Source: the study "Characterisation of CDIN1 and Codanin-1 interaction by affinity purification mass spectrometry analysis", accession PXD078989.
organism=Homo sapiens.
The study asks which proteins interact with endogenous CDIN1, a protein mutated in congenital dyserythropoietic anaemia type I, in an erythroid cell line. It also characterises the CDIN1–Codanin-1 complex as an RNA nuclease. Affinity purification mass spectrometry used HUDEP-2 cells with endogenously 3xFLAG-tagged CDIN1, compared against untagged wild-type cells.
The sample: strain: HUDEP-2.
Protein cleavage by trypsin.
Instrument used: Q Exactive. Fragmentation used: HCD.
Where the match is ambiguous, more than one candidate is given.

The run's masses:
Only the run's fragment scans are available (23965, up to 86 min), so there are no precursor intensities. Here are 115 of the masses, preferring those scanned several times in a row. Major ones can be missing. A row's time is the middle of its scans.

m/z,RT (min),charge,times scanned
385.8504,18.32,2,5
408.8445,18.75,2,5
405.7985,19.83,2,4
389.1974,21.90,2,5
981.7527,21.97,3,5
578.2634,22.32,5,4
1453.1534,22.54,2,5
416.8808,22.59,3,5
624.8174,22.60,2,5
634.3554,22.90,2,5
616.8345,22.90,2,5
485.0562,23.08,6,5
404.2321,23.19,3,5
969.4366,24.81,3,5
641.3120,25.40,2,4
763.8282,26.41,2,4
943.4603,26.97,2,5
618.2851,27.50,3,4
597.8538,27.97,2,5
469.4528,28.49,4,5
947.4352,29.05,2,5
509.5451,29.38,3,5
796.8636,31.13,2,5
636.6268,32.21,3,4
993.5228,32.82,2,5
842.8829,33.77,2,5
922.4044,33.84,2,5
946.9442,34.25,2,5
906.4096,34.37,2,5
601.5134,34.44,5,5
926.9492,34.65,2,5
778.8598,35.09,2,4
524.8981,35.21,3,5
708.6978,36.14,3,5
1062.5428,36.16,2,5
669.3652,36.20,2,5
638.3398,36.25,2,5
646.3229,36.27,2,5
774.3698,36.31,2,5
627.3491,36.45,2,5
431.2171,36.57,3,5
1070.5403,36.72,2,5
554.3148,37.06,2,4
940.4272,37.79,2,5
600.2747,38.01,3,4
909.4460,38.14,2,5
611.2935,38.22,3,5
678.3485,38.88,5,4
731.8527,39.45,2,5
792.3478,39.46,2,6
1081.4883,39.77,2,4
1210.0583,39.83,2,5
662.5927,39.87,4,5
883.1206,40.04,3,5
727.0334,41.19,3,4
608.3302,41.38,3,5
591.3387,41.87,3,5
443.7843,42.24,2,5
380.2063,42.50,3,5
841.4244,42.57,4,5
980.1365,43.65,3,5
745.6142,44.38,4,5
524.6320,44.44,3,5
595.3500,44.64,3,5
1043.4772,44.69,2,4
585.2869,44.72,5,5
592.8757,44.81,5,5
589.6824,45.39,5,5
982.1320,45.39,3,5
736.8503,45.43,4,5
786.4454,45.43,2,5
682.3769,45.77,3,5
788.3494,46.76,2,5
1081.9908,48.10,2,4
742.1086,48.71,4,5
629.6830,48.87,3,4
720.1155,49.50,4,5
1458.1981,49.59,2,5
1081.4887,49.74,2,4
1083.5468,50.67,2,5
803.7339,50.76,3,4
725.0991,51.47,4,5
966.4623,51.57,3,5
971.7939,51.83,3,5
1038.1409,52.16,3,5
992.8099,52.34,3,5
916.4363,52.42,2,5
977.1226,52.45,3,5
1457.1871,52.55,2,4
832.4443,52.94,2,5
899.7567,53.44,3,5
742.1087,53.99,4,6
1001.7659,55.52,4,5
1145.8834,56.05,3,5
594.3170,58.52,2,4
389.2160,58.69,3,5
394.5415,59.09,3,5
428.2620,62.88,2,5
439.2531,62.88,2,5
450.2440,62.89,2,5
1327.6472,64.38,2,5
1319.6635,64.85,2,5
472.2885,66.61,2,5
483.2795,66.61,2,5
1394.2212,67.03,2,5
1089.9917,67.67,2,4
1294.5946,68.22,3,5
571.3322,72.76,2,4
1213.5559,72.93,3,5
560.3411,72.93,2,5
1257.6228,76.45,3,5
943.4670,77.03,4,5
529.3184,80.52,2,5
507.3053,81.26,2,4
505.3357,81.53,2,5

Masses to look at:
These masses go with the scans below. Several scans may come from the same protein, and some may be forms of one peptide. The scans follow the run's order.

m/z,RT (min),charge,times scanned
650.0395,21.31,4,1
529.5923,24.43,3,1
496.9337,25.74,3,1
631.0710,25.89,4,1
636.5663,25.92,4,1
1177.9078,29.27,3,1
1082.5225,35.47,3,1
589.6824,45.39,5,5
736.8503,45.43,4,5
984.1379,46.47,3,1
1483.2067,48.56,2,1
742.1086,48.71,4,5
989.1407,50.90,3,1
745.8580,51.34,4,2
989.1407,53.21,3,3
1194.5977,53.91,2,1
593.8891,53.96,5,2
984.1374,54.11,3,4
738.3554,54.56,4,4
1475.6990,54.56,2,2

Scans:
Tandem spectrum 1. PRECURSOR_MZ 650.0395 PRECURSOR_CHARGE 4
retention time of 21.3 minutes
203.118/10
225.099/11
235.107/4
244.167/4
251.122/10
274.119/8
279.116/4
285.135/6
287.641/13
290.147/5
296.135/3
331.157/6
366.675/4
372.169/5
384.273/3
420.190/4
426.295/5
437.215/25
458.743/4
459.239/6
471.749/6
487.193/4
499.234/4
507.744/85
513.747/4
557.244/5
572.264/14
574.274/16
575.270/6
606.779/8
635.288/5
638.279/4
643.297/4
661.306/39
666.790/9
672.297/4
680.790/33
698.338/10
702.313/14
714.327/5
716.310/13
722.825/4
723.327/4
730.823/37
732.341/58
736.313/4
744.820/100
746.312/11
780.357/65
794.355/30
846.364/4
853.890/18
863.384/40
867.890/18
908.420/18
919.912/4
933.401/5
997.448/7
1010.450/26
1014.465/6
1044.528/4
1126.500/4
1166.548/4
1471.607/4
Possible peptides: {"LRREC[Carbamidomethyl]PSDEC[Carbamidomethyl]GAGVFMASHFDR": "99%"}
From: Ubiquitin-ribosomal protein eS31 fusion protein (RPS27A, P62979)
Fragment matches: b13++ 744.820; b8++ 507.744; y6 732.341; y7 863.384; y5 661.306; b11++ 680.790; b14++ 794.355; y8 1010.450; y3 437.215; b15++ 867.890; y4 574.274; b9++ 572.264; y4++ 287.641; b12++ 716.310; SH internal 225.099; b5-NH3 698.338; FM-CO internal 251.122; b8-NH3 997.448; y5++ 331.157; HF internal 285.135; y4-NH3 557.244; b16++ 933.401; b3 426.295; y6-H2O 714.327; y2 290.147; SHF internal 372.169; y6++ 366.675; b13-NH3++ 736.313; b9-NH3 1126.500; y7-NH3 846.364; b13-NH3 1471.607; y10 1166.548; FM internal 279.116; y5-H2O 643.297; y3-NH3 420.190; SHFD internal 487.193; b8-NH3++ 499.234; ASH internal 296.135

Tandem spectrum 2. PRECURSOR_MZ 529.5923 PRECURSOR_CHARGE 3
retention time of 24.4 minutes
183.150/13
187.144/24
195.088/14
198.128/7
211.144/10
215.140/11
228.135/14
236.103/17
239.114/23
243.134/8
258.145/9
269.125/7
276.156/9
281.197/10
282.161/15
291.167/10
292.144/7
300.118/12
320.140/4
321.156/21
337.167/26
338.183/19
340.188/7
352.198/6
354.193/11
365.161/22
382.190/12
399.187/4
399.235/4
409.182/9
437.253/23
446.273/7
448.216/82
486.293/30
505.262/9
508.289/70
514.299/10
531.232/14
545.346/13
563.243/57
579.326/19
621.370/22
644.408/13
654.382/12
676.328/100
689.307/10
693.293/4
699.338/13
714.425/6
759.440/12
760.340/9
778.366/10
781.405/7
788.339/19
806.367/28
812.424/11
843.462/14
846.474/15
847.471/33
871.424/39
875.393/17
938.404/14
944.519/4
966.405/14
Possible peptides: {"LERYDEC[Carbamidomethyl]LAVYR": "99%"}
From: Signal recognition particle subunit SRP72 (SRP72, O76094)
Fragment matches: y4 508.289; b6 806.367; y3 437.253; y5 621.370; y2-NH3 321.156; y2 338.183; b8-H2O++ 531.232; a7 938.404; b7 966.405; a2 215.140; b2 243.134; y6 781.405; b3 399.235
Another precursor seems to contribute: LPSDVVTAVR (2+), giving b2 211.144; y4 446.273; y6 644.408; y7 759.440; y8 846.474

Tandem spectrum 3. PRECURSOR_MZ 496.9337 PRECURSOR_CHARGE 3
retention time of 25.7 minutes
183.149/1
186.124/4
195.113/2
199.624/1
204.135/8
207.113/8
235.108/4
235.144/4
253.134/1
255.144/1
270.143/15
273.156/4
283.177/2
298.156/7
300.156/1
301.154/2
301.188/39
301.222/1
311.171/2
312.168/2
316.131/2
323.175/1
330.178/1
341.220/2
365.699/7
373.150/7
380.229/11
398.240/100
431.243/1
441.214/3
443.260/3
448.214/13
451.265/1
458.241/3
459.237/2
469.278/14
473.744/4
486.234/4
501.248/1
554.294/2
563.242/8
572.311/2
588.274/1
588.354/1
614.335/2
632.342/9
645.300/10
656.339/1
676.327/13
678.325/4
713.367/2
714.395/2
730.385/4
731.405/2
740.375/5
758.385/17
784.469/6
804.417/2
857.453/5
Possible peptides: {"SGKWEGLVYAPPGK": "99%"}
From: Thyroid hormone receptor-associated protein 3 (THRAP3, Q9Y2W1)
Fragment matches: y4 398.240; y3 301.188; b7 758.385; y5 469.278; y4-H2O 380.229; b6 645.300; y6 632.342; y2 204.135; YA-CO internal 207.113; WEG internal 373.150; b7-H2O 740.375; b8 857.453; a7 730.385; y5++ 235.144; YA internal 235.108; y2-H2O 186.124; b3 273.156; WEGL internal 486.234; WE internal 316.131; PP internal 195.113; y3-H2O 283.177; b4 459.237; y7 731.405; y4++ 199.624; y9++ 451.265; GKWE internal 501.248; b3-H2O 255.144; b5 588.274; EGL internal 300.156; a4 431.243; APPG internal 323.175
Another precursor seems to contribute: WKIDGSER (2+), giving y4 448.214; y5 563.242; y6 676.327; y7 804.417

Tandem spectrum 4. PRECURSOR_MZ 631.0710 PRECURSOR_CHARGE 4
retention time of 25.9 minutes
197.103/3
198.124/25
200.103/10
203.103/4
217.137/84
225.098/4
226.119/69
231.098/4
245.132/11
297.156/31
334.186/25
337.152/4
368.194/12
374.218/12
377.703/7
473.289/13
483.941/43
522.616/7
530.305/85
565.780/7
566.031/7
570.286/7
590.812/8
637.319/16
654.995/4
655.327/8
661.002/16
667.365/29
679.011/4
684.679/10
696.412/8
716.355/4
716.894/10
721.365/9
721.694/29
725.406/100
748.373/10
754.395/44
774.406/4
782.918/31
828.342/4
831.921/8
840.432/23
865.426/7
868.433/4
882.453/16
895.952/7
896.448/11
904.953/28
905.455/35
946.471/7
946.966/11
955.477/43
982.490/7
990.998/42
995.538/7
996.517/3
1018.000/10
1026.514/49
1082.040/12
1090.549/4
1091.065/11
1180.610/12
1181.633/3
Possible peptides: {"MLPQAATEDDIRGQLQSHGVQAR": "99%"}
From: RNA-binding protein 10 (RBM10, P98175)
Fragment matches: y13++ 725.406; y5 530.305; a2 217.137; PQ internal 226.119; y19++ 1026.514; y7 754.395; y17++ 955.477; y13+++ 483.941; y18++ 990.998; y16++ iso1 905.455; PQA internal 297.156; y14++ 782.918; y6 667.365; y16++ 904.953; y6++ 334.186; PQ-CO internal 198.124; y15++ 840.432; y17+++ 637.319; y18+++ 661.002; y8 882.453; y3 374.218; y20-NH3++ 1082.040; y11 1180.610; PQAA internal 368.194; b2 245.132; y17-NH3++ 946.966; y16-NH3++ 896.448; y19+++ 684.679; QA internal 200.103; y19-NH3++ 1018.000; y13-NH3++ 716.894; y15-NH3++ 831.921; y11++ 590.812; y9 995.538; y17-H2O++ 946.471; y7++ 377.703; y16-H2O++ 895.952; y8-NH3 865.426; y18-NH3++ 982.490; TE internal 231.098; y20++ 1090.549; y14-NH3++ 774.406; TE-CO internal 203.103; SH internal 225.098; SH-CO internal 197.103

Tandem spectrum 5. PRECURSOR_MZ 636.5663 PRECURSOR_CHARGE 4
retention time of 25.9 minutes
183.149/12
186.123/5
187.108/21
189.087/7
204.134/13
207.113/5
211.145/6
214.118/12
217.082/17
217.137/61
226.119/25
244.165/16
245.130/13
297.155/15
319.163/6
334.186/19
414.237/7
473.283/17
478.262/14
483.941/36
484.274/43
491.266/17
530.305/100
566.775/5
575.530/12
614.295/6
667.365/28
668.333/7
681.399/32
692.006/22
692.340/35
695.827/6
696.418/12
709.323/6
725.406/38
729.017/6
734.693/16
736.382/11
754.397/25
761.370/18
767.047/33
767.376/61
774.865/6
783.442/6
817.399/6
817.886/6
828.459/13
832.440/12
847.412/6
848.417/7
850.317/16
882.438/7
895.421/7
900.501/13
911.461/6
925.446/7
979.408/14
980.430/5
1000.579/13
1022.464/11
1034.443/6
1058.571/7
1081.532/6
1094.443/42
Against scan 4, the neutral mass is about 21.98 Da heavier. Recurring here: that scan's b2, y5, y6, y6++, y7, y13++ and y13+++. Moved by the same mass, divided by the ion's charge: scan 4's y18+++ to 668.333, y19+++ to 692.006.
Possible peptides: {"MLPQAATEDDIRGQLQSHGVQAR plus a sodium ion in place of a proton (+21.982 Da), site not determined": "90%"}
From: RNA-binding protein 10 (RBM10, P98175)
Fragment matches: y5 530.305; a2 217.137; y21+++ iso1 767.376; y13+++ iso1 484.274; b10 1094.443; y13++ 725.406; y13+++ 483.941; y19+++ iso1 692.340; y21+++ 767.047; y6 667.365; PQ internal 226.119; y7 754.397; y19+++ 692.006; y6++ 334.186; y4 473.283; y20+++ 734.693; PQA internal 297.155; b9 979.408; b2 245.130; LP-CO internal 183.149; y7-H2O 736.382; parent+++ 848.417; b16++ 895.421; y18+++ 668.333; LP internal 211.145; b14++ 774.865

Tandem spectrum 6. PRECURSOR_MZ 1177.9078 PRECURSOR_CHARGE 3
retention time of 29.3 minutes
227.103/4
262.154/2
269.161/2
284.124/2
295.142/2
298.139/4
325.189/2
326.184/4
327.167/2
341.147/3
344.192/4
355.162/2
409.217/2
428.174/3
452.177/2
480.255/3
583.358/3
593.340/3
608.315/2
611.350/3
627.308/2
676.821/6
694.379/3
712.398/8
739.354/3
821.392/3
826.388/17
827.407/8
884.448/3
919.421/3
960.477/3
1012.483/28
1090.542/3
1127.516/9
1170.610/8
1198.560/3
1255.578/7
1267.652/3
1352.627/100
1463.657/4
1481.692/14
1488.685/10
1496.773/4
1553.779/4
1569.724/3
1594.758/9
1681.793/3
Possible peptides: {"GTKGPGITGTKGDPTGAGPEASLEPGADSVSMQAFSR": "99%"}
From: RNA-binding protein 10 (RBM10, P98175)
Fragment matches: y13 1352.627; y9 1012.483; y7 826.388; y14 1481.692; y10 1127.516; y15 1594.758; b13 1170.610; b8 712.398; y12 1255.578; y13++ 676.821; y14-H2O 1463.657; PEA internal 298.139; b18 1553.779; b17 1496.773; b4-H2O 326.184; b4 344.192; PE internal 227.103; y16 1681.793; b7-H2O 593.340; y11 1198.560; b24++ 1090.542; b22-H2O++ 960.477; b8-H2O 694.379; b14 1267.652; PGAD internal 341.147; y6 739.354; y4 480.255; a7 583.358; b7 611.350; PGADS internal 428.174; y3 409.217; AGPE internal 355.162; y5 608.315; b4-NH3 327.167; GPE internal 284.124; GPGI internal 325.189; y2 262.154; b3-H2O 269.161

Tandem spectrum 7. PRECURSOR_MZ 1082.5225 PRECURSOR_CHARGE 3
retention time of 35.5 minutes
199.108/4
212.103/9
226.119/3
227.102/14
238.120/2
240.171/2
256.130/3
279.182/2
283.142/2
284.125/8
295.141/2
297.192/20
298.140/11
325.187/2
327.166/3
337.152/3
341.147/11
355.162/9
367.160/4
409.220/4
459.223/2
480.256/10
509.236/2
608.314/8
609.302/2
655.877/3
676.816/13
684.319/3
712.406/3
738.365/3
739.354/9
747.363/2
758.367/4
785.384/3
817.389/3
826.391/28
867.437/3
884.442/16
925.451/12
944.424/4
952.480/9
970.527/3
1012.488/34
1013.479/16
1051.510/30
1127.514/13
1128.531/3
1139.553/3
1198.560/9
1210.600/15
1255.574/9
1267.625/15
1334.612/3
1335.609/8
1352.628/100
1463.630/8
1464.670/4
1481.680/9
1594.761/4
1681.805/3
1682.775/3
Against scan 6, the neutral mass is about 286.16 Da lighter. Shared peaks include that scan's y10, y11, y12, y13, y13++, y14, y15 and y16. Shifted by that mass: scan 6's b7 to 325.187 (b4 here), b13 to 884.442 (b10 here), b17 to 1210.600 (b14 here), b18 to 1267.625 (b15 here).
Possible peptides: {"GPGITGTKGDPTGAGPEASLEPGADSVSMQAFSR": "99%"}
From: RNA-binding protein 10 (RBM10, P98175)
Fragment matches: y13 1352.628; y9 1012.488; b24-NH3++ 1051.510; y7 826.391; a4 297.192; b10 884.442; b14 1210.600; b15 1267.625; PE internal 227.102; y13++ 676.816; y10 1127.514; y8 925.451; PEA internal 298.140; PGAD internal 341.147; y4 480.256; y14 1481.680; y12 1255.574; b3 212.103; y11 1198.560; AGPE internal 355.162; y6 739.354; GPE internal 284.125; y13-NH3 1335.609; y5 608.314; y15 1594.761; y3 409.220; PT internal 199.108; AGP internal 226.119; b19-H2O++ 817.389; y13-H2O 1334.612; y16 1681.805; b13 1139.553; PTGA internal 327.166; b17-H2O++ 738.365; b8 712.406; b10-NH3 867.437; PTG internal 256.130; b17++ 747.363; GAGP internal 283.142; b4 325.187; PTG-H2O internal 238.120

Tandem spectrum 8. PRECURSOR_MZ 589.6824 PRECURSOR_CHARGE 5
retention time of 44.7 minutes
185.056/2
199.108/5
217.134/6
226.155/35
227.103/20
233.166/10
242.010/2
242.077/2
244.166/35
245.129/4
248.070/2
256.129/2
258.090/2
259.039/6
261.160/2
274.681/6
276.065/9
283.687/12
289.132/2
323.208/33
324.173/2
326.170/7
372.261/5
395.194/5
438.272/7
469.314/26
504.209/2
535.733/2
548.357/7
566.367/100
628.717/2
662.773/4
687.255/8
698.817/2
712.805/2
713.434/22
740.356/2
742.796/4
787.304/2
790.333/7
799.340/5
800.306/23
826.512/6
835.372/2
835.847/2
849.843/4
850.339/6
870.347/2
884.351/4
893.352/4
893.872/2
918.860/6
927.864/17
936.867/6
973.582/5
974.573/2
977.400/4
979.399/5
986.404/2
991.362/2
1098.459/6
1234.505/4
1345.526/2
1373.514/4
Possible peptides: no peptide assigned

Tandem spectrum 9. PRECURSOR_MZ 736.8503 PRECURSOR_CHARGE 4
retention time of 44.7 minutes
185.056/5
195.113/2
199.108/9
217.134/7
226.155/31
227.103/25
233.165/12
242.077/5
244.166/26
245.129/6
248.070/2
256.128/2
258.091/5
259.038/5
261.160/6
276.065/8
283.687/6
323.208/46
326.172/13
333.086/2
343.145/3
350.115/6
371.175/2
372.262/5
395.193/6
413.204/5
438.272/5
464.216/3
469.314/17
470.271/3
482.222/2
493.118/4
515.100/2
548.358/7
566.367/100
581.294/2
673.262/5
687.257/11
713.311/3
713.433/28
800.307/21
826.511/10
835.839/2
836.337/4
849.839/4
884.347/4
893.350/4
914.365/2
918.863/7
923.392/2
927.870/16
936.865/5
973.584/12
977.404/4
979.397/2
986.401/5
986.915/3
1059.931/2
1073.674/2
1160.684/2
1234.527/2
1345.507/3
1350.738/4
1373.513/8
Possible peptides: no peptide assigned

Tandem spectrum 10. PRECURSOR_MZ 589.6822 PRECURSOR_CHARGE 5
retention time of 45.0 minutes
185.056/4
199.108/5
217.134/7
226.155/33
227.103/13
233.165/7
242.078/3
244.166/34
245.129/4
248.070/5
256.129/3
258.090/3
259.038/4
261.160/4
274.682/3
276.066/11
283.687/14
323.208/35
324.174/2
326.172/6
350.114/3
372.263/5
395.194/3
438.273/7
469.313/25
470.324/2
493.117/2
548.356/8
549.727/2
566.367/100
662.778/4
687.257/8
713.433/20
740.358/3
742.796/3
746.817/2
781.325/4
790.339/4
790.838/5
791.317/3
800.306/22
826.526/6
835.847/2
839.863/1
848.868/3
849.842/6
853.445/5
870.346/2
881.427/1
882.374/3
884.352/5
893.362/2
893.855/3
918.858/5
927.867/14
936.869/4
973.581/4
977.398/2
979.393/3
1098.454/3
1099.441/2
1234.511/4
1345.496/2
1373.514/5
Possible peptides: unassigned

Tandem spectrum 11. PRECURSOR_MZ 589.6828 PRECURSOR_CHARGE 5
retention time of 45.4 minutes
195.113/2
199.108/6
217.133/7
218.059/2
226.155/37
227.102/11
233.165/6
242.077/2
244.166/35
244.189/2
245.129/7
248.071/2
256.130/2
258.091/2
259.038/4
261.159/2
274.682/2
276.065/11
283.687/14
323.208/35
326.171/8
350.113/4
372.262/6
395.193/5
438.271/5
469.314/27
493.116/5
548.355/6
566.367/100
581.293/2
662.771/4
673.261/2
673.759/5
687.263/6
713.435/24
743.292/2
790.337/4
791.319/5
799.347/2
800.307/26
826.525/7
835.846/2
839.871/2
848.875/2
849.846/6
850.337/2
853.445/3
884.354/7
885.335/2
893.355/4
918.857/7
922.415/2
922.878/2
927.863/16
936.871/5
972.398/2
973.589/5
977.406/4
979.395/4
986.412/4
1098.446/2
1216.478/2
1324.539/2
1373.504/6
Possible peptides: no reliable match

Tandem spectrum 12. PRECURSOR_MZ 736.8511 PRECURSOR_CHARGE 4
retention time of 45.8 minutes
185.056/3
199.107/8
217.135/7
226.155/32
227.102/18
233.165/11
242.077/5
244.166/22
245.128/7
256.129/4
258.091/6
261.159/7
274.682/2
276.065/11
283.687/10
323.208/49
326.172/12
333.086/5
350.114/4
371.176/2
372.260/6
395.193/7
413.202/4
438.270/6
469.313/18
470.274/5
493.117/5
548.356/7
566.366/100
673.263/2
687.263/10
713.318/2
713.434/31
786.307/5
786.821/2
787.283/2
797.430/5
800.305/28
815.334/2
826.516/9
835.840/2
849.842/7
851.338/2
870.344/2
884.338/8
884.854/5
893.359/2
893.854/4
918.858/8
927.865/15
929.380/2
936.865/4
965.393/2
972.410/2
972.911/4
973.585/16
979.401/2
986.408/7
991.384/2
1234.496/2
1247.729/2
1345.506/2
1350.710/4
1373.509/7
Possible peptides: {"DC[Carbamidomethyl]GC[Carbamidomethyl]KPC[Carbamidomethyl]IC[Carbamidomethyl]TVPEVSSVFIFPPKPK + a sodium ion in place of a proton (+21.982 Da) (site open)": "90%"}
Fragment matches: y5 566.366; PPK internal 323.208; y2-H2O 226.155; y6 713.434; b13++ 800.305; y2 244.166; y4 469.313; y8 973.585; b16-H2O++ 927.865; b2 276.065; FI-CO internal 233.165; y5++ 283.687; y7 826.516; FP-CO internal 217.135; b14++ 849.842; FP internal 245.128; FI internal 261.159; b17++ 986.408; y3 372.260; PC[Carbamidomethyl] internal 258.091; FPPK internal 470.274; b3 333.086; y14++ 797.430; b4 493.117; b16++ 936.865; b15++ iso1 893.854; b15++ 893.359; PC[Carbamidomethyl]I internal 371.176; b8 991.384

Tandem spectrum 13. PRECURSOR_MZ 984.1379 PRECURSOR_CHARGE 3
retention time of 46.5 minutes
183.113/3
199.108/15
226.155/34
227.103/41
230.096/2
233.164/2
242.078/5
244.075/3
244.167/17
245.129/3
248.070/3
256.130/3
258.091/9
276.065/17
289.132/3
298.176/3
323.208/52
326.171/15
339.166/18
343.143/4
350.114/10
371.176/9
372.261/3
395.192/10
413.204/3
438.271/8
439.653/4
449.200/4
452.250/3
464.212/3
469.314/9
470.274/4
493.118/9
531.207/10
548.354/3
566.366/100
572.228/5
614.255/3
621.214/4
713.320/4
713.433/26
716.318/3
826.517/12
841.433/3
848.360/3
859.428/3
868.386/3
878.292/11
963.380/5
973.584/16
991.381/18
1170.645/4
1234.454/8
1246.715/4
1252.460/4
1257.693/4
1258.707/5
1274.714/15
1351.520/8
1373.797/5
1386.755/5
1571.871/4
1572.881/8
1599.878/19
Possible peptides: {"DC[Carbamidomethyl]GC[Carbamidomethyl]KPC[Carbamidomethyl]IC[Carbamidomethyl]TVPEVSS[Formyl]VFIFPPKPK": "50%", "DC[Carbamidomethyl]GC[Carbamidomethyl]KPC[Carbamidomethyl]IC[Carbamidomethyl]TVPEVS[Formyl]SVFIFPPKPK": "40%"}
These differ only in where the modification sits.
Fragment matches (first sequence): y5 566.366; PPK internal 323.208; PE internal 227.103; y2-H2O 226.155; y6 713.433; y14 1599.878; b8 991.381; b2 276.065; y2 244.167; y8 973.584; VPE internal 326.171; y11 1274.714; PE-CO internal 199.108; y7 826.517; b7 878.292; PC[Carbamidomethyl]IC[Carbamidomethyl] internal 531.207; PC[Carbamidomethyl]I internal 371.176; y4 469.314; b4 493.118; PC[Carbamidomethyl] internal 258.091; b10-H2O 1234.454; b11 1351.520; y11-NH3 iso1 1258.707; y12 1373.797; a8 963.380; b10 1252.460; b7++ 439.653; FPPK internal 470.274; y11-NH3 1257.693; b5 621.214; SS[Formyl]VF internal 449.200; y10-NH3 1170.645; FP internal 245.129; PEVS internal 413.204; C[Carbamidomethyl]K internal 289.132; a2 248.070; TVP internal 298.176; y3 372.261; PC[Carbamidomethyl]-CO internal 230.096

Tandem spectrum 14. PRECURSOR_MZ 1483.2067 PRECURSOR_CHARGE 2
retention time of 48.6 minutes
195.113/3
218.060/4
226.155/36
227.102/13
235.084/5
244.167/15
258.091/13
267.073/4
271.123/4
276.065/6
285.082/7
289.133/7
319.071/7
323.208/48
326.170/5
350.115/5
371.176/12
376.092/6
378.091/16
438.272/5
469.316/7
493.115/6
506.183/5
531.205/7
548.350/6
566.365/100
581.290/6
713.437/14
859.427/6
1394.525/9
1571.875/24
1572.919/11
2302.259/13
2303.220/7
Possible peptides: not identified

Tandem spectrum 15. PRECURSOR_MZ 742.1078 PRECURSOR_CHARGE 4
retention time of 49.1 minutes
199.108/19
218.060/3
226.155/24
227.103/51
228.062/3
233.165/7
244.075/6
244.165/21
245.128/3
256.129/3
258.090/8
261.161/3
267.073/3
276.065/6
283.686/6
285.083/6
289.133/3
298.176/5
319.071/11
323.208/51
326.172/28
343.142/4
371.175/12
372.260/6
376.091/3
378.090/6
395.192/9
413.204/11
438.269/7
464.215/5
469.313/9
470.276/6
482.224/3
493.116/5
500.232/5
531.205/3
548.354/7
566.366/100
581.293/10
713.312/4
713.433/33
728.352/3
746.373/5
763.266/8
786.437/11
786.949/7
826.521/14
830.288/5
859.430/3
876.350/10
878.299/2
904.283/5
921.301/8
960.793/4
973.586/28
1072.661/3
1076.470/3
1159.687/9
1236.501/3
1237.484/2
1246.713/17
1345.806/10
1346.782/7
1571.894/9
Compared with scan 12, the neutral mass is about 21.03 Da heavier. The peaks in common include scan 12's y2, y3, y4, y5, y5++, y6, y7 and y8.
Possible peptides: {"[Carbamyl]-DC[Carbamidomethyl]GC[Carbamidomethyl]KPC[Carbamidomethyl]IC[Carbamidomethyl]TVPEVSSVFIFPPKPK": "70%", "DC[Carbamidomethyl]GC[Carbamidomethyl]K[Carbamyl]PC[Carbamidomethyl]IC[Carbamidomethyl]TVPEVSSVFIFPPKPK": "10%"}
These differ only in where the modification sits.
Fragment matches (first sequence): y5 566.366; PE internal 227.103; PPK internal 323.208; y6 713.433; VPE internal 326.172; y8 973.586; y2-H2O 226.155; y2 244.165; PE-CO internal 199.108; y11 1246.713; y7 826.521; PC[Carbamidomethyl]I internal 371.175; y14++ 786.437; b2 319.071; PEVS internal 413.204; y12 1345.806; y14 1571.894; y10 1159.687; y4 469.313; PC[Carbamidomethyl] internal 258.090; b7 921.301; FI-CO internal 233.165; FPPK internal 470.276; C[Carbamidomethyl]GC[Carbamidomethyl] internal 378.090; y3 372.260; y5++ 283.686; b7-NH3 904.283; TVP internal 298.176; PEVSS internal 500.232; PC[Carbamidomethyl]IC[Carbamidomethyl] internal 531.205; b3 376.091; C[Carbamidomethyl]K internal 289.133; FP internal 245.128; FI internal 261.161; y9 1072.661; C[Carbamidomethyl]G internal 218.060

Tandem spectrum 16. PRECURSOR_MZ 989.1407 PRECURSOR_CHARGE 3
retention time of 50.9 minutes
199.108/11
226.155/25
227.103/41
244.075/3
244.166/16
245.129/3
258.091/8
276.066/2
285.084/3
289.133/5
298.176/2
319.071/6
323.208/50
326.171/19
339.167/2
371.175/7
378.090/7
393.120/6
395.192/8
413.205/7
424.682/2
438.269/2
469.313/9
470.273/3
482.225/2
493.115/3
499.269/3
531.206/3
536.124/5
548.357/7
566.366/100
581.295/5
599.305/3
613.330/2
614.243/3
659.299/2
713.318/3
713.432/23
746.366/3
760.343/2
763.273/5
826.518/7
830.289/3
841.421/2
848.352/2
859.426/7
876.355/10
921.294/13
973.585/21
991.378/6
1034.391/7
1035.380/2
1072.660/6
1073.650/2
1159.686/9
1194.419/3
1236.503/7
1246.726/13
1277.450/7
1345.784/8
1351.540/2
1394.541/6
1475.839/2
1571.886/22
Compared with scan 12, the neutral mass is about 21.02 Da heavier. The peaks in common include that scan's y2, y4, y5, y6, y7 and y8.
Possible peptides: {"[Carbamyl]-DC[Carbamidomethyl]GC[Carbamidomethyl]KPC[Carbamidomethyl]IC[Carbamidomethyl]TVPEVSSVFIFPPKPK": "85%"}
Fragment matches: y5 566.366; PPK internal 323.208; PE internal 227.103; y2-H2O 226.155; y6 713.432; y14 1571.886; y8 973.585; VPE internal 326.171; y2 244.166; y11 1246.726; b7 921.294; PE-CO internal 199.108; y10 1159.686; y4 469.313; y12 1345.784; PC[Carbamidomethyl] internal 258.091; PEVS internal 413.205; b8 1034.391; b10-H2O 1277.450; y7 826.518; C[Carbamidomethyl]GC[Carbamidomethyl] internal 378.090; PC[Carbamidomethyl]I internal 371.175; b11 1394.541; y9 1072.660; b2 319.071; C[Carbamidomethyl]K internal 289.133; b4 536.124; FPPK internal 470.273; FP internal 245.129; PEVSSV internal 599.305; PC[Carbamidomethyl]IC[Carbamidomethyl] internal 531.206; KPC[Carbamidomethyl]I internal 499.269; b9 1194.419; TVP internal 298.176

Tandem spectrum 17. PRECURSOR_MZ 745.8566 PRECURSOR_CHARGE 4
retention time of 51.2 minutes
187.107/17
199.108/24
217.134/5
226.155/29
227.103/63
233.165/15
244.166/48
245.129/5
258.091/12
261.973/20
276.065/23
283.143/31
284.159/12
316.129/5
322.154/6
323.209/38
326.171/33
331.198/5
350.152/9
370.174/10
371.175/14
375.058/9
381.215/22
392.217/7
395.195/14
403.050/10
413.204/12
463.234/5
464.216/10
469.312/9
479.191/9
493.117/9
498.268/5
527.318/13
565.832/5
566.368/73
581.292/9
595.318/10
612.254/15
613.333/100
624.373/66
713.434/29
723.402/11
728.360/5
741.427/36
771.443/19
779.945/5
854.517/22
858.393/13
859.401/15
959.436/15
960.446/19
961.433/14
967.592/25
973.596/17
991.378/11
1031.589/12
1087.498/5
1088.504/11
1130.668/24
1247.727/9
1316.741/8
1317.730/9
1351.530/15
Possible peptides: {"DC[Carbamidomethyl]GC[Carbamidomethyl]KPC[Carbamidomethyl]IC[Carbamidomethyl]TVPEVSSVFIFPPK[Carboxymethyl]PK": "35%"}
Fragment matches: y5 624.373; y2 244.166; VPE internal 326.171; y2-H2O 226.155; y9 1130.668; b2 276.065; PPK[Carboxymethyl] internal 381.215; y6 771.443; b11 1351.530; PC[Carbamidomethyl]I internal 371.175; y4 527.318; PEVS internal 413.204; y8 1031.589; b8 991.378; b4 493.117; y9++ 565.832

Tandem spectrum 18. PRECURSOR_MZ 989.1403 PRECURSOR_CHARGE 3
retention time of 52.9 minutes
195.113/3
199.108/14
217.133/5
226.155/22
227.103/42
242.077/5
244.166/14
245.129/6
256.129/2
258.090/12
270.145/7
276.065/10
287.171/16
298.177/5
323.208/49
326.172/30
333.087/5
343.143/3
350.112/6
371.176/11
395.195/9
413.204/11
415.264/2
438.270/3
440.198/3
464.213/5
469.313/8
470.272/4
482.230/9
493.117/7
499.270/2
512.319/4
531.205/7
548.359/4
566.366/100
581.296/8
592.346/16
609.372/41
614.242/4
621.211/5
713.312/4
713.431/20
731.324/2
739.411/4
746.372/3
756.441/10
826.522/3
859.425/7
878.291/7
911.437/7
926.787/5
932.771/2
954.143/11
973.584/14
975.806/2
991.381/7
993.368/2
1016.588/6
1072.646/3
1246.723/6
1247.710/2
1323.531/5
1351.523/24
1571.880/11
Possible peptides: unassigned

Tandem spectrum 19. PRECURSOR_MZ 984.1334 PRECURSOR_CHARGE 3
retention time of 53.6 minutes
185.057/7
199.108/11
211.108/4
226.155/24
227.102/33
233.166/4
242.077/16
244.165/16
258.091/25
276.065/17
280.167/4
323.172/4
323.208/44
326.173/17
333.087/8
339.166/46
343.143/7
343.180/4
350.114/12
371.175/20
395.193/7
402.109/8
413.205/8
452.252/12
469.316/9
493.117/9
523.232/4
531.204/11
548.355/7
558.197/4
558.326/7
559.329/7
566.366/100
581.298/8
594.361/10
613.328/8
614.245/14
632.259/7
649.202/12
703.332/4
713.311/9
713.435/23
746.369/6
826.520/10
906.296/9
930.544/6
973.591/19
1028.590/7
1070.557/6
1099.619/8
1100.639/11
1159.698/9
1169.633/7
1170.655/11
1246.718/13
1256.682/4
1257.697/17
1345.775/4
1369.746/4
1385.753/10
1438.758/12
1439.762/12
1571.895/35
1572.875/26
Relative to scan 12, the neutral mass is about 6.00 Da heavier. Shared peaks include that scan's b3, b4, y2, y4, y5, y6, y7 and y8.
Possible peptides: {"DC[Carbamidomethyl]GC[Carbamidomethyl]K[Formyl]PC[Carbamidomethyl]IC[Carbamidomethyl]TVPEVSSVFIFPPKPK": "90%"}
Fragment matches: y5 566.366; PPK internal 323.208; y14 1571.895; y2-H2O 226.155; y6 713.435; PC[Carbamidomethyl]I internal 371.175; y8 973.591; VPE internal 326.173; b2 276.065; y2 244.165; y11 1246.718; b5 649.202; PC[Carbamidomethyl]IC[Carbamidomethyl] internal 531.204; y7 826.520; y4 469.316; b7 906.296; b4 493.117; y10 1159.698; b3 333.087; PEVS internal 413.205; PC[Carbamidomethyl]IC[Carbamidomethyl]T internal 632.259; y12 1345.775

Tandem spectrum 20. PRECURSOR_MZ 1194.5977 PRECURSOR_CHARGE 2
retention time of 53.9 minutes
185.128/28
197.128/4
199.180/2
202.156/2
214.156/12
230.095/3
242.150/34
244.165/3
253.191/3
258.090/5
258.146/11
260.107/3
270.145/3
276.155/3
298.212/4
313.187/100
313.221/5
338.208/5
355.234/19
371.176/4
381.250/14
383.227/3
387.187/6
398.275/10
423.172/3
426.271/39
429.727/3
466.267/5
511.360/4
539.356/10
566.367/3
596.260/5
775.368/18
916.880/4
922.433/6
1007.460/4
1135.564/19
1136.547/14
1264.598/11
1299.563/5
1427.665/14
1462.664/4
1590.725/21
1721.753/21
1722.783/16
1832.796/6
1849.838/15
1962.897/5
Possible peptides: {"ALQLLQMYYEGRFPC[Carbamidomethyl]LEEK": "90%"}
From: RNA cytidine acetyltransferase (NAT10, Q9H0A0)
Fragment matches: b3 313.187; b4 426.271; LQ internal 242.150; b2 185.128; y13 1721.753; y12 1590.725; LQL internal 355.234; y9 1135.564; y6 775.368; y14 1849.838; y11 1427.665; LQ-CO internal 214.156; y10 1264.598; y2-H2O 258.146; a4 398.275; b5 539.356; y7 922.433; y3-H2O 387.187; y14-NH3 1832.796; PC[Carbamidomethyl] internal 258.090; y15 1962.897; PC[Carbamidomethyl]L internal 371.176; a5 511.360; QMY internal 423.172; y2 276.155; PC[Carbamidomethyl]-CO internal 230.095; QM internal 260.107

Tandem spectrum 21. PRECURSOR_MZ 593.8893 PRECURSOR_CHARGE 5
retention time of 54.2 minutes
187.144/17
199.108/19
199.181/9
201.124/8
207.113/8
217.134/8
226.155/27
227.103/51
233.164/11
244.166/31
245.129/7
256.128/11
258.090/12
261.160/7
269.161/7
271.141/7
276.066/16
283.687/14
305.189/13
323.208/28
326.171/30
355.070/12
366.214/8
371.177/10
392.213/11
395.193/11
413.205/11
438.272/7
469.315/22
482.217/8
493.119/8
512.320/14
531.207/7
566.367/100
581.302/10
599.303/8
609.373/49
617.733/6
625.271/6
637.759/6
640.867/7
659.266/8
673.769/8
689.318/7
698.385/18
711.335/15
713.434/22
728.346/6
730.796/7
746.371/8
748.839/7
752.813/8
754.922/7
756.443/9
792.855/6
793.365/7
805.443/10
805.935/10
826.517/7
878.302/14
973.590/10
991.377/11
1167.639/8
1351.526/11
Possible peptides: not identified

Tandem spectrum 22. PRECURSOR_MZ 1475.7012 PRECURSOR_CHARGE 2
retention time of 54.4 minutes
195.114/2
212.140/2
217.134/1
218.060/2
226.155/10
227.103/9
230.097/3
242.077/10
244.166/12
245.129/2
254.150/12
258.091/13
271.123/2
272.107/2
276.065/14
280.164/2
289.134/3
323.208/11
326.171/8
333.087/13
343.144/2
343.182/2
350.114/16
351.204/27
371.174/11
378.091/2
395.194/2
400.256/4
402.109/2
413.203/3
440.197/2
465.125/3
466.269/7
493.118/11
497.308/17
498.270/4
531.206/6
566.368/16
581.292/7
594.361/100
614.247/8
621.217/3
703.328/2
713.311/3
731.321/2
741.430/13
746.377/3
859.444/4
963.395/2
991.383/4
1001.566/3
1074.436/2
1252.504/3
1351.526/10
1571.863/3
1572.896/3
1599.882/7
Same neutral mass as scan 19, in a different charge state. A modification may sit on another residue here, which would move the fragments between the two sites. Recurring here: scan 19's b2, b3, b4 and y2.
Possible peptides: {"DC[Carbamidomethyl]GC[Carbamidomethyl]KPC[Carbamidomethyl]IC[Carbamidomethyl]TVPEVSSVFIFPPK[Formyl]PK": "65%", "DC[Carbamidomethyl]GC[Carbamidomethyl]KPC[Carbamidomethyl]IC[Carbamidomethyl]TVPEVSSVFIFPPKPK[Formyl]": "20%"}
These differ only in where the modification sits.
Fragment matches (first sequence): y5 594.361; PPK[Formyl] internal 351.204; y4 497.308; b2 276.065; PC[Carbamidomethyl] internal 258.091; b3 333.087; y6 741.430; PK[Formyl] internal 254.150; y2 244.166; PC[Carbamidomethyl]I internal 371.174; b4 493.118; y2-H2O 226.155; b11 1351.526; PE internal 227.103; VPE internal 326.171; y14 1599.882; PC[Carbamidomethyl]IC[Carbamidomethyl] internal 531.206; FPPK[Formyl] internal 498.270; y3 400.256; b8 991.383; PEVS internal 413.203; PC[Carbamidomethyl]-CO internal 230.097; b5 621.217; a4 465.125; C[Carbamidomethyl]K internal 289.134; C[Carbamidomethyl]GC[Carbamidomethyl] internal 378.091; C[Carbamidomethyl]G internal 218.060; PC[Carbamidomethyl]IC[Carbamidomethyl]TV internal 731.321; FP internal 245.129; PP internal 195.114; FP-CO internal 217.134

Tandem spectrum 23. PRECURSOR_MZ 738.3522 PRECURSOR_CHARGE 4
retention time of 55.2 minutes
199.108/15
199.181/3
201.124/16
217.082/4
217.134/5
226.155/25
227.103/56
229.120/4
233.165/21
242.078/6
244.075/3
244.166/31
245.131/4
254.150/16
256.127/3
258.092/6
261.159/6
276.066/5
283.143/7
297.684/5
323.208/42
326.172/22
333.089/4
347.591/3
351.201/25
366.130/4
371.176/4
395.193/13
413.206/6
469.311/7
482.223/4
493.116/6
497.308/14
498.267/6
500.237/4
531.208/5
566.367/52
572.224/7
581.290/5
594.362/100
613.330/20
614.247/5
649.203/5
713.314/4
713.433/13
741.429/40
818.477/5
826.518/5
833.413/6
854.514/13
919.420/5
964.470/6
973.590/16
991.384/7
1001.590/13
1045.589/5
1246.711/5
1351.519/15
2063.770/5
Possible peptides: {"DC[Carbamidomethyl]GC[Carbamidomethyl]KPC[Carbamidomethyl]IC[Carbamidomethyl]TVPEVSSVFIFPPK[Formyl]PK": "40%"}
Fragment matches: y5 594.362; y6 741.429; y2 244.166; y2-H2O 226.155; PPK[Formyl] internal 351.201; VPE internal 326.172; b11 1351.519; y4 497.308; y7 854.514; y8 1001.590; b8 991.384; b4 493.116; PEVS internal 413.206; PC[Carbamidomethyl]IC[Carbamidomethyl] internal 531.208; y5++ 297.684; b2 276.066; b3 333.089; PEVSS internal 500.237; PC[Carbamidomethyl]I internal 371.176

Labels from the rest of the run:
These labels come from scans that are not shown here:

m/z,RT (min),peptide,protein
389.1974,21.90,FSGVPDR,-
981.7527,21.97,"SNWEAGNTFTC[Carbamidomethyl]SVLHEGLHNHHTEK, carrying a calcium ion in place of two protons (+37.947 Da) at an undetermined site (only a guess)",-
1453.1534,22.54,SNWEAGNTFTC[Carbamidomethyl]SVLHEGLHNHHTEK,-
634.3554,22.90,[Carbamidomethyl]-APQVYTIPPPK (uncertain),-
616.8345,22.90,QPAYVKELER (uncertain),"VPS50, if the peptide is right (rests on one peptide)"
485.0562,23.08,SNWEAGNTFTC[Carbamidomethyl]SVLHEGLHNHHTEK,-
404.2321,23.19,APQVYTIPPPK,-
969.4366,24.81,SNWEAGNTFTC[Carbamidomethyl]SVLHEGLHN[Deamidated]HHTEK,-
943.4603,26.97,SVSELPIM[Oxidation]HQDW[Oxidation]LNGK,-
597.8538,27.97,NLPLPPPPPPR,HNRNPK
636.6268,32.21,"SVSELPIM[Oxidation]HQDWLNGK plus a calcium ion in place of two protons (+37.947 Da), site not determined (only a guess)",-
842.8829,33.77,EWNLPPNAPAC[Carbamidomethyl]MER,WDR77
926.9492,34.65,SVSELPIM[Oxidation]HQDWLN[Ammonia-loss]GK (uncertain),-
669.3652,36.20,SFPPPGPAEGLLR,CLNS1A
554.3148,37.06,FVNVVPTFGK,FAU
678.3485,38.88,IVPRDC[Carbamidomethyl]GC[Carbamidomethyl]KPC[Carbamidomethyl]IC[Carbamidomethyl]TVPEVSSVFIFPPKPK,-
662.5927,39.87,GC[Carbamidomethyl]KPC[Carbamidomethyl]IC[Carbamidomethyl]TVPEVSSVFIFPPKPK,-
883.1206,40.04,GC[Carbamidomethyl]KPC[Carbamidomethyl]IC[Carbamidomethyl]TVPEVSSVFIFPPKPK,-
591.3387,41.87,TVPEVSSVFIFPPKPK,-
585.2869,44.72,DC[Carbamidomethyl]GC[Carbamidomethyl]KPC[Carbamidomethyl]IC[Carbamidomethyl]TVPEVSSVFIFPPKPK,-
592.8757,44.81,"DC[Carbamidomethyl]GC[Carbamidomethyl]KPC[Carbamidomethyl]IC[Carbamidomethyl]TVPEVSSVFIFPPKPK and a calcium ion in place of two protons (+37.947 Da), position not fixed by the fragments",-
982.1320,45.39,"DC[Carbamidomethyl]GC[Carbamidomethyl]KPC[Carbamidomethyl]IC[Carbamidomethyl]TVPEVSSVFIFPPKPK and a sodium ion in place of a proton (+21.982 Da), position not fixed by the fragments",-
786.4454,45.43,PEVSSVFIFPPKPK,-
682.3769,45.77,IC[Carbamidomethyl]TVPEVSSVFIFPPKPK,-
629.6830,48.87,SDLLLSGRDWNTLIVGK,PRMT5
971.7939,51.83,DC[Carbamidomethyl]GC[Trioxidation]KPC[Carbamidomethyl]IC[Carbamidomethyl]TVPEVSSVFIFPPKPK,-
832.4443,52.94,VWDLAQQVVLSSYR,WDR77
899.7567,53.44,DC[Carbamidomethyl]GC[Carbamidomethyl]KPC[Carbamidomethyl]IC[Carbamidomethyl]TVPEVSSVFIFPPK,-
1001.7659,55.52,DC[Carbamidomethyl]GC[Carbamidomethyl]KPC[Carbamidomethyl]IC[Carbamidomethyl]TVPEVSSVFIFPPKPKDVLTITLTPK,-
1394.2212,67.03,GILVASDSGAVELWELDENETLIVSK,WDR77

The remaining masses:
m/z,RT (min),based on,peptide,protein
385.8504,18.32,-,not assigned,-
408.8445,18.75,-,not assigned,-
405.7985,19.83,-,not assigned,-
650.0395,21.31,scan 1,LRREC[Carbamidomethyl]PSDEC[Carbamidomethyl]GAGVFMASHFDR,RPS27A
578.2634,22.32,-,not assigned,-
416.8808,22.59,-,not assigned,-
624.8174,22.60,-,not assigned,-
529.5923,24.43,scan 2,LERYDEC[Carbamidomethyl]LAVYR,SRP72
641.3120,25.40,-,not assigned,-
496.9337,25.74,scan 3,SGKWEGLVYAPPGK,THRAP3
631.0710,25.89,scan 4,MLPQAATEDDIRGQLQSHGVQAR,RBM10
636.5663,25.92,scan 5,"MLPQAATEDDIRGQLQSHGVQAR and a sodium ion in place of a proton (+21.982 Da), position not fixed by the fragments",RBM10
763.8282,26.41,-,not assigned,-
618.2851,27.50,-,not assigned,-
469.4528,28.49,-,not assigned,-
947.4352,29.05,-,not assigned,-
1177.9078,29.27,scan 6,GTKGPGITGTKGDPTGAGPEASLEPGADSVSMQAFSR,RBM10
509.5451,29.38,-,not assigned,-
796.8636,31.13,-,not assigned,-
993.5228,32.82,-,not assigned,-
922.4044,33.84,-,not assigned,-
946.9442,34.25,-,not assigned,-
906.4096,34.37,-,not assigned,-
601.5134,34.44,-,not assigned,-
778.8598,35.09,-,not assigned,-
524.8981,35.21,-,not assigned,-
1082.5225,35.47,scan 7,GPGITGTKGDPTGAGPEASLEPGADSVSMQAFSR,RBM10
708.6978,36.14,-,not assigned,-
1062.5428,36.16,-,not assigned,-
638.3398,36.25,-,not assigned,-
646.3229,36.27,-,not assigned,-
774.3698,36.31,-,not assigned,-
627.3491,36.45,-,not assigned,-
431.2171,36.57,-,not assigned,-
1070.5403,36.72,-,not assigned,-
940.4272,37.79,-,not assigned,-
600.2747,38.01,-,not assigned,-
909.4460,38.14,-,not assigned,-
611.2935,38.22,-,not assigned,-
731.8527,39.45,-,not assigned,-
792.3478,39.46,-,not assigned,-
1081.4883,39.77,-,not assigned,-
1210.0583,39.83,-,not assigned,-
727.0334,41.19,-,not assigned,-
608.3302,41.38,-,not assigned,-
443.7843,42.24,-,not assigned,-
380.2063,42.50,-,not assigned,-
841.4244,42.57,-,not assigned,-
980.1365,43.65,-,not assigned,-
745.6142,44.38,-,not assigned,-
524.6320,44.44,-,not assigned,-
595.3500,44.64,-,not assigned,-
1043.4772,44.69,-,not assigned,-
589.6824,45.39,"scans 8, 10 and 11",not assigned,-
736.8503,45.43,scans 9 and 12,DC[Carbamidomethyl]GC[Carbamidomethyl]KPC[Carbamidomethyl]IC[Carbamidomethyl]TVPEVSSVFIFPPKPK with a sodium ion in place of a proton (+21.982 Da); the site is not settled,-
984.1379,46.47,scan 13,DC[Carbamidomethyl]GC[Carbamidomethyl]KPC[Carbamidomethyl]IC[Carbamidomethyl]TVPEVSS[Formyl]VFIFPPKPK (site uncertain),-
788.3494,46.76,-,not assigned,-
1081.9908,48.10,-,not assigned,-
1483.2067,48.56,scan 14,not assigned,-
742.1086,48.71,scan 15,[Carbamyl]-DC[Carbamidomethyl]GC[Carbamidomethyl]KPC[Carbamidomethyl]IC[Carbamidomethyl]TVPEVSSVFIFPPKPK (site uncertain),-
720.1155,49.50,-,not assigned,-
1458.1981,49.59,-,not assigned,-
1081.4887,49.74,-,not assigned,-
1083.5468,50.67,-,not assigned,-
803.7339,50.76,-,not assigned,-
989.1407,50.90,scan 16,[Carbamyl]-DC[Carbamidomethyl]GC[Carbamidomethyl]KPC[Carbamidomethyl]IC[Carbamidomethyl]TVPEVSSVFIFPPKPK,-
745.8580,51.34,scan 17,DC[Carbamidomethyl]GC[Carbamidomethyl]KPC[Carbamidomethyl]IC[Carbamidomethyl]TVPEVSSVFIFPPK[Carboxymethyl]PK (only a guess),-
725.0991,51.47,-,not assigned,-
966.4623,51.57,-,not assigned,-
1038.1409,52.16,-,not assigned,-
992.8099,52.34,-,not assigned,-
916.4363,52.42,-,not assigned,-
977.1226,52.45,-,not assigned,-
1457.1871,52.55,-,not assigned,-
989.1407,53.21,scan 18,not assigned,-
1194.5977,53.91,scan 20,ALQLLQMYYEGRFPC[Carbamidomethyl]LEEK,NAT10
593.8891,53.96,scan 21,not assigned,-
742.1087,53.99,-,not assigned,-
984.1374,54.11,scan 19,DC[Carbamidomethyl]GC[Carbamidomethyl]K[Formyl]PC[Carbamidomethyl]IC[Carbamidomethyl]TVPEVSSVFIFPPKPK,-
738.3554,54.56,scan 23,DC[Carbamidomethyl]GC[Carbamidomethyl]KPC[Carbamidomethyl]IC[Carbamidomethyl]TVPEVSSVFIFPPK[Formyl]PK (only a guess),-
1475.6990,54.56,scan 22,DC[Carbamidomethyl]GC[Carbamidomethyl]KPC[Carbamidomethyl]IC[Carbamidomethyl]TVPEVSSVFIFPPK[Formyl]PK (site uncertain),-
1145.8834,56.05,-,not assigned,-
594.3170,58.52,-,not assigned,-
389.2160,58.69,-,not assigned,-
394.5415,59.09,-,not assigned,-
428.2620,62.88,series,"likely a PEG-type polymer or detergent, one of a series with steps of C2H4O",-
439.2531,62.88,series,"likely a PEG-type polymer or detergent, one of a series with steps of C2H4O",-
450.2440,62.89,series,"likely a PEG-type polymer or detergent, one of a series with steps of C2H4O",-
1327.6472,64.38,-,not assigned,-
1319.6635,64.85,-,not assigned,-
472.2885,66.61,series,"likely a PEG-type polymer or detergent, one of a series with steps of C2H4O",-
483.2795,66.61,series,"likely a PEG-type polymer or detergent, one of a series with steps of C2H4O",-
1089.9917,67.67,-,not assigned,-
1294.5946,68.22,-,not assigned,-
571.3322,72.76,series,"likely a PEG-type polymer or detergent, one of a series with steps of C2H4O",-
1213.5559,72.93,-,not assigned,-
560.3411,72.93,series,"likely a PEG-type polymer or detergent, one of a series with steps of C2H4O",-
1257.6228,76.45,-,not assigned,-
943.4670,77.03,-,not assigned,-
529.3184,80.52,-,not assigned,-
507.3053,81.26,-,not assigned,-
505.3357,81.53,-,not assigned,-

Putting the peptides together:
- Scans 4, 5, 6 and 7: 3 peptides of RNA-binding protein 10 (RBM10, P98175). These scans cover residues 135-157 and 462-498 of its 930 residues.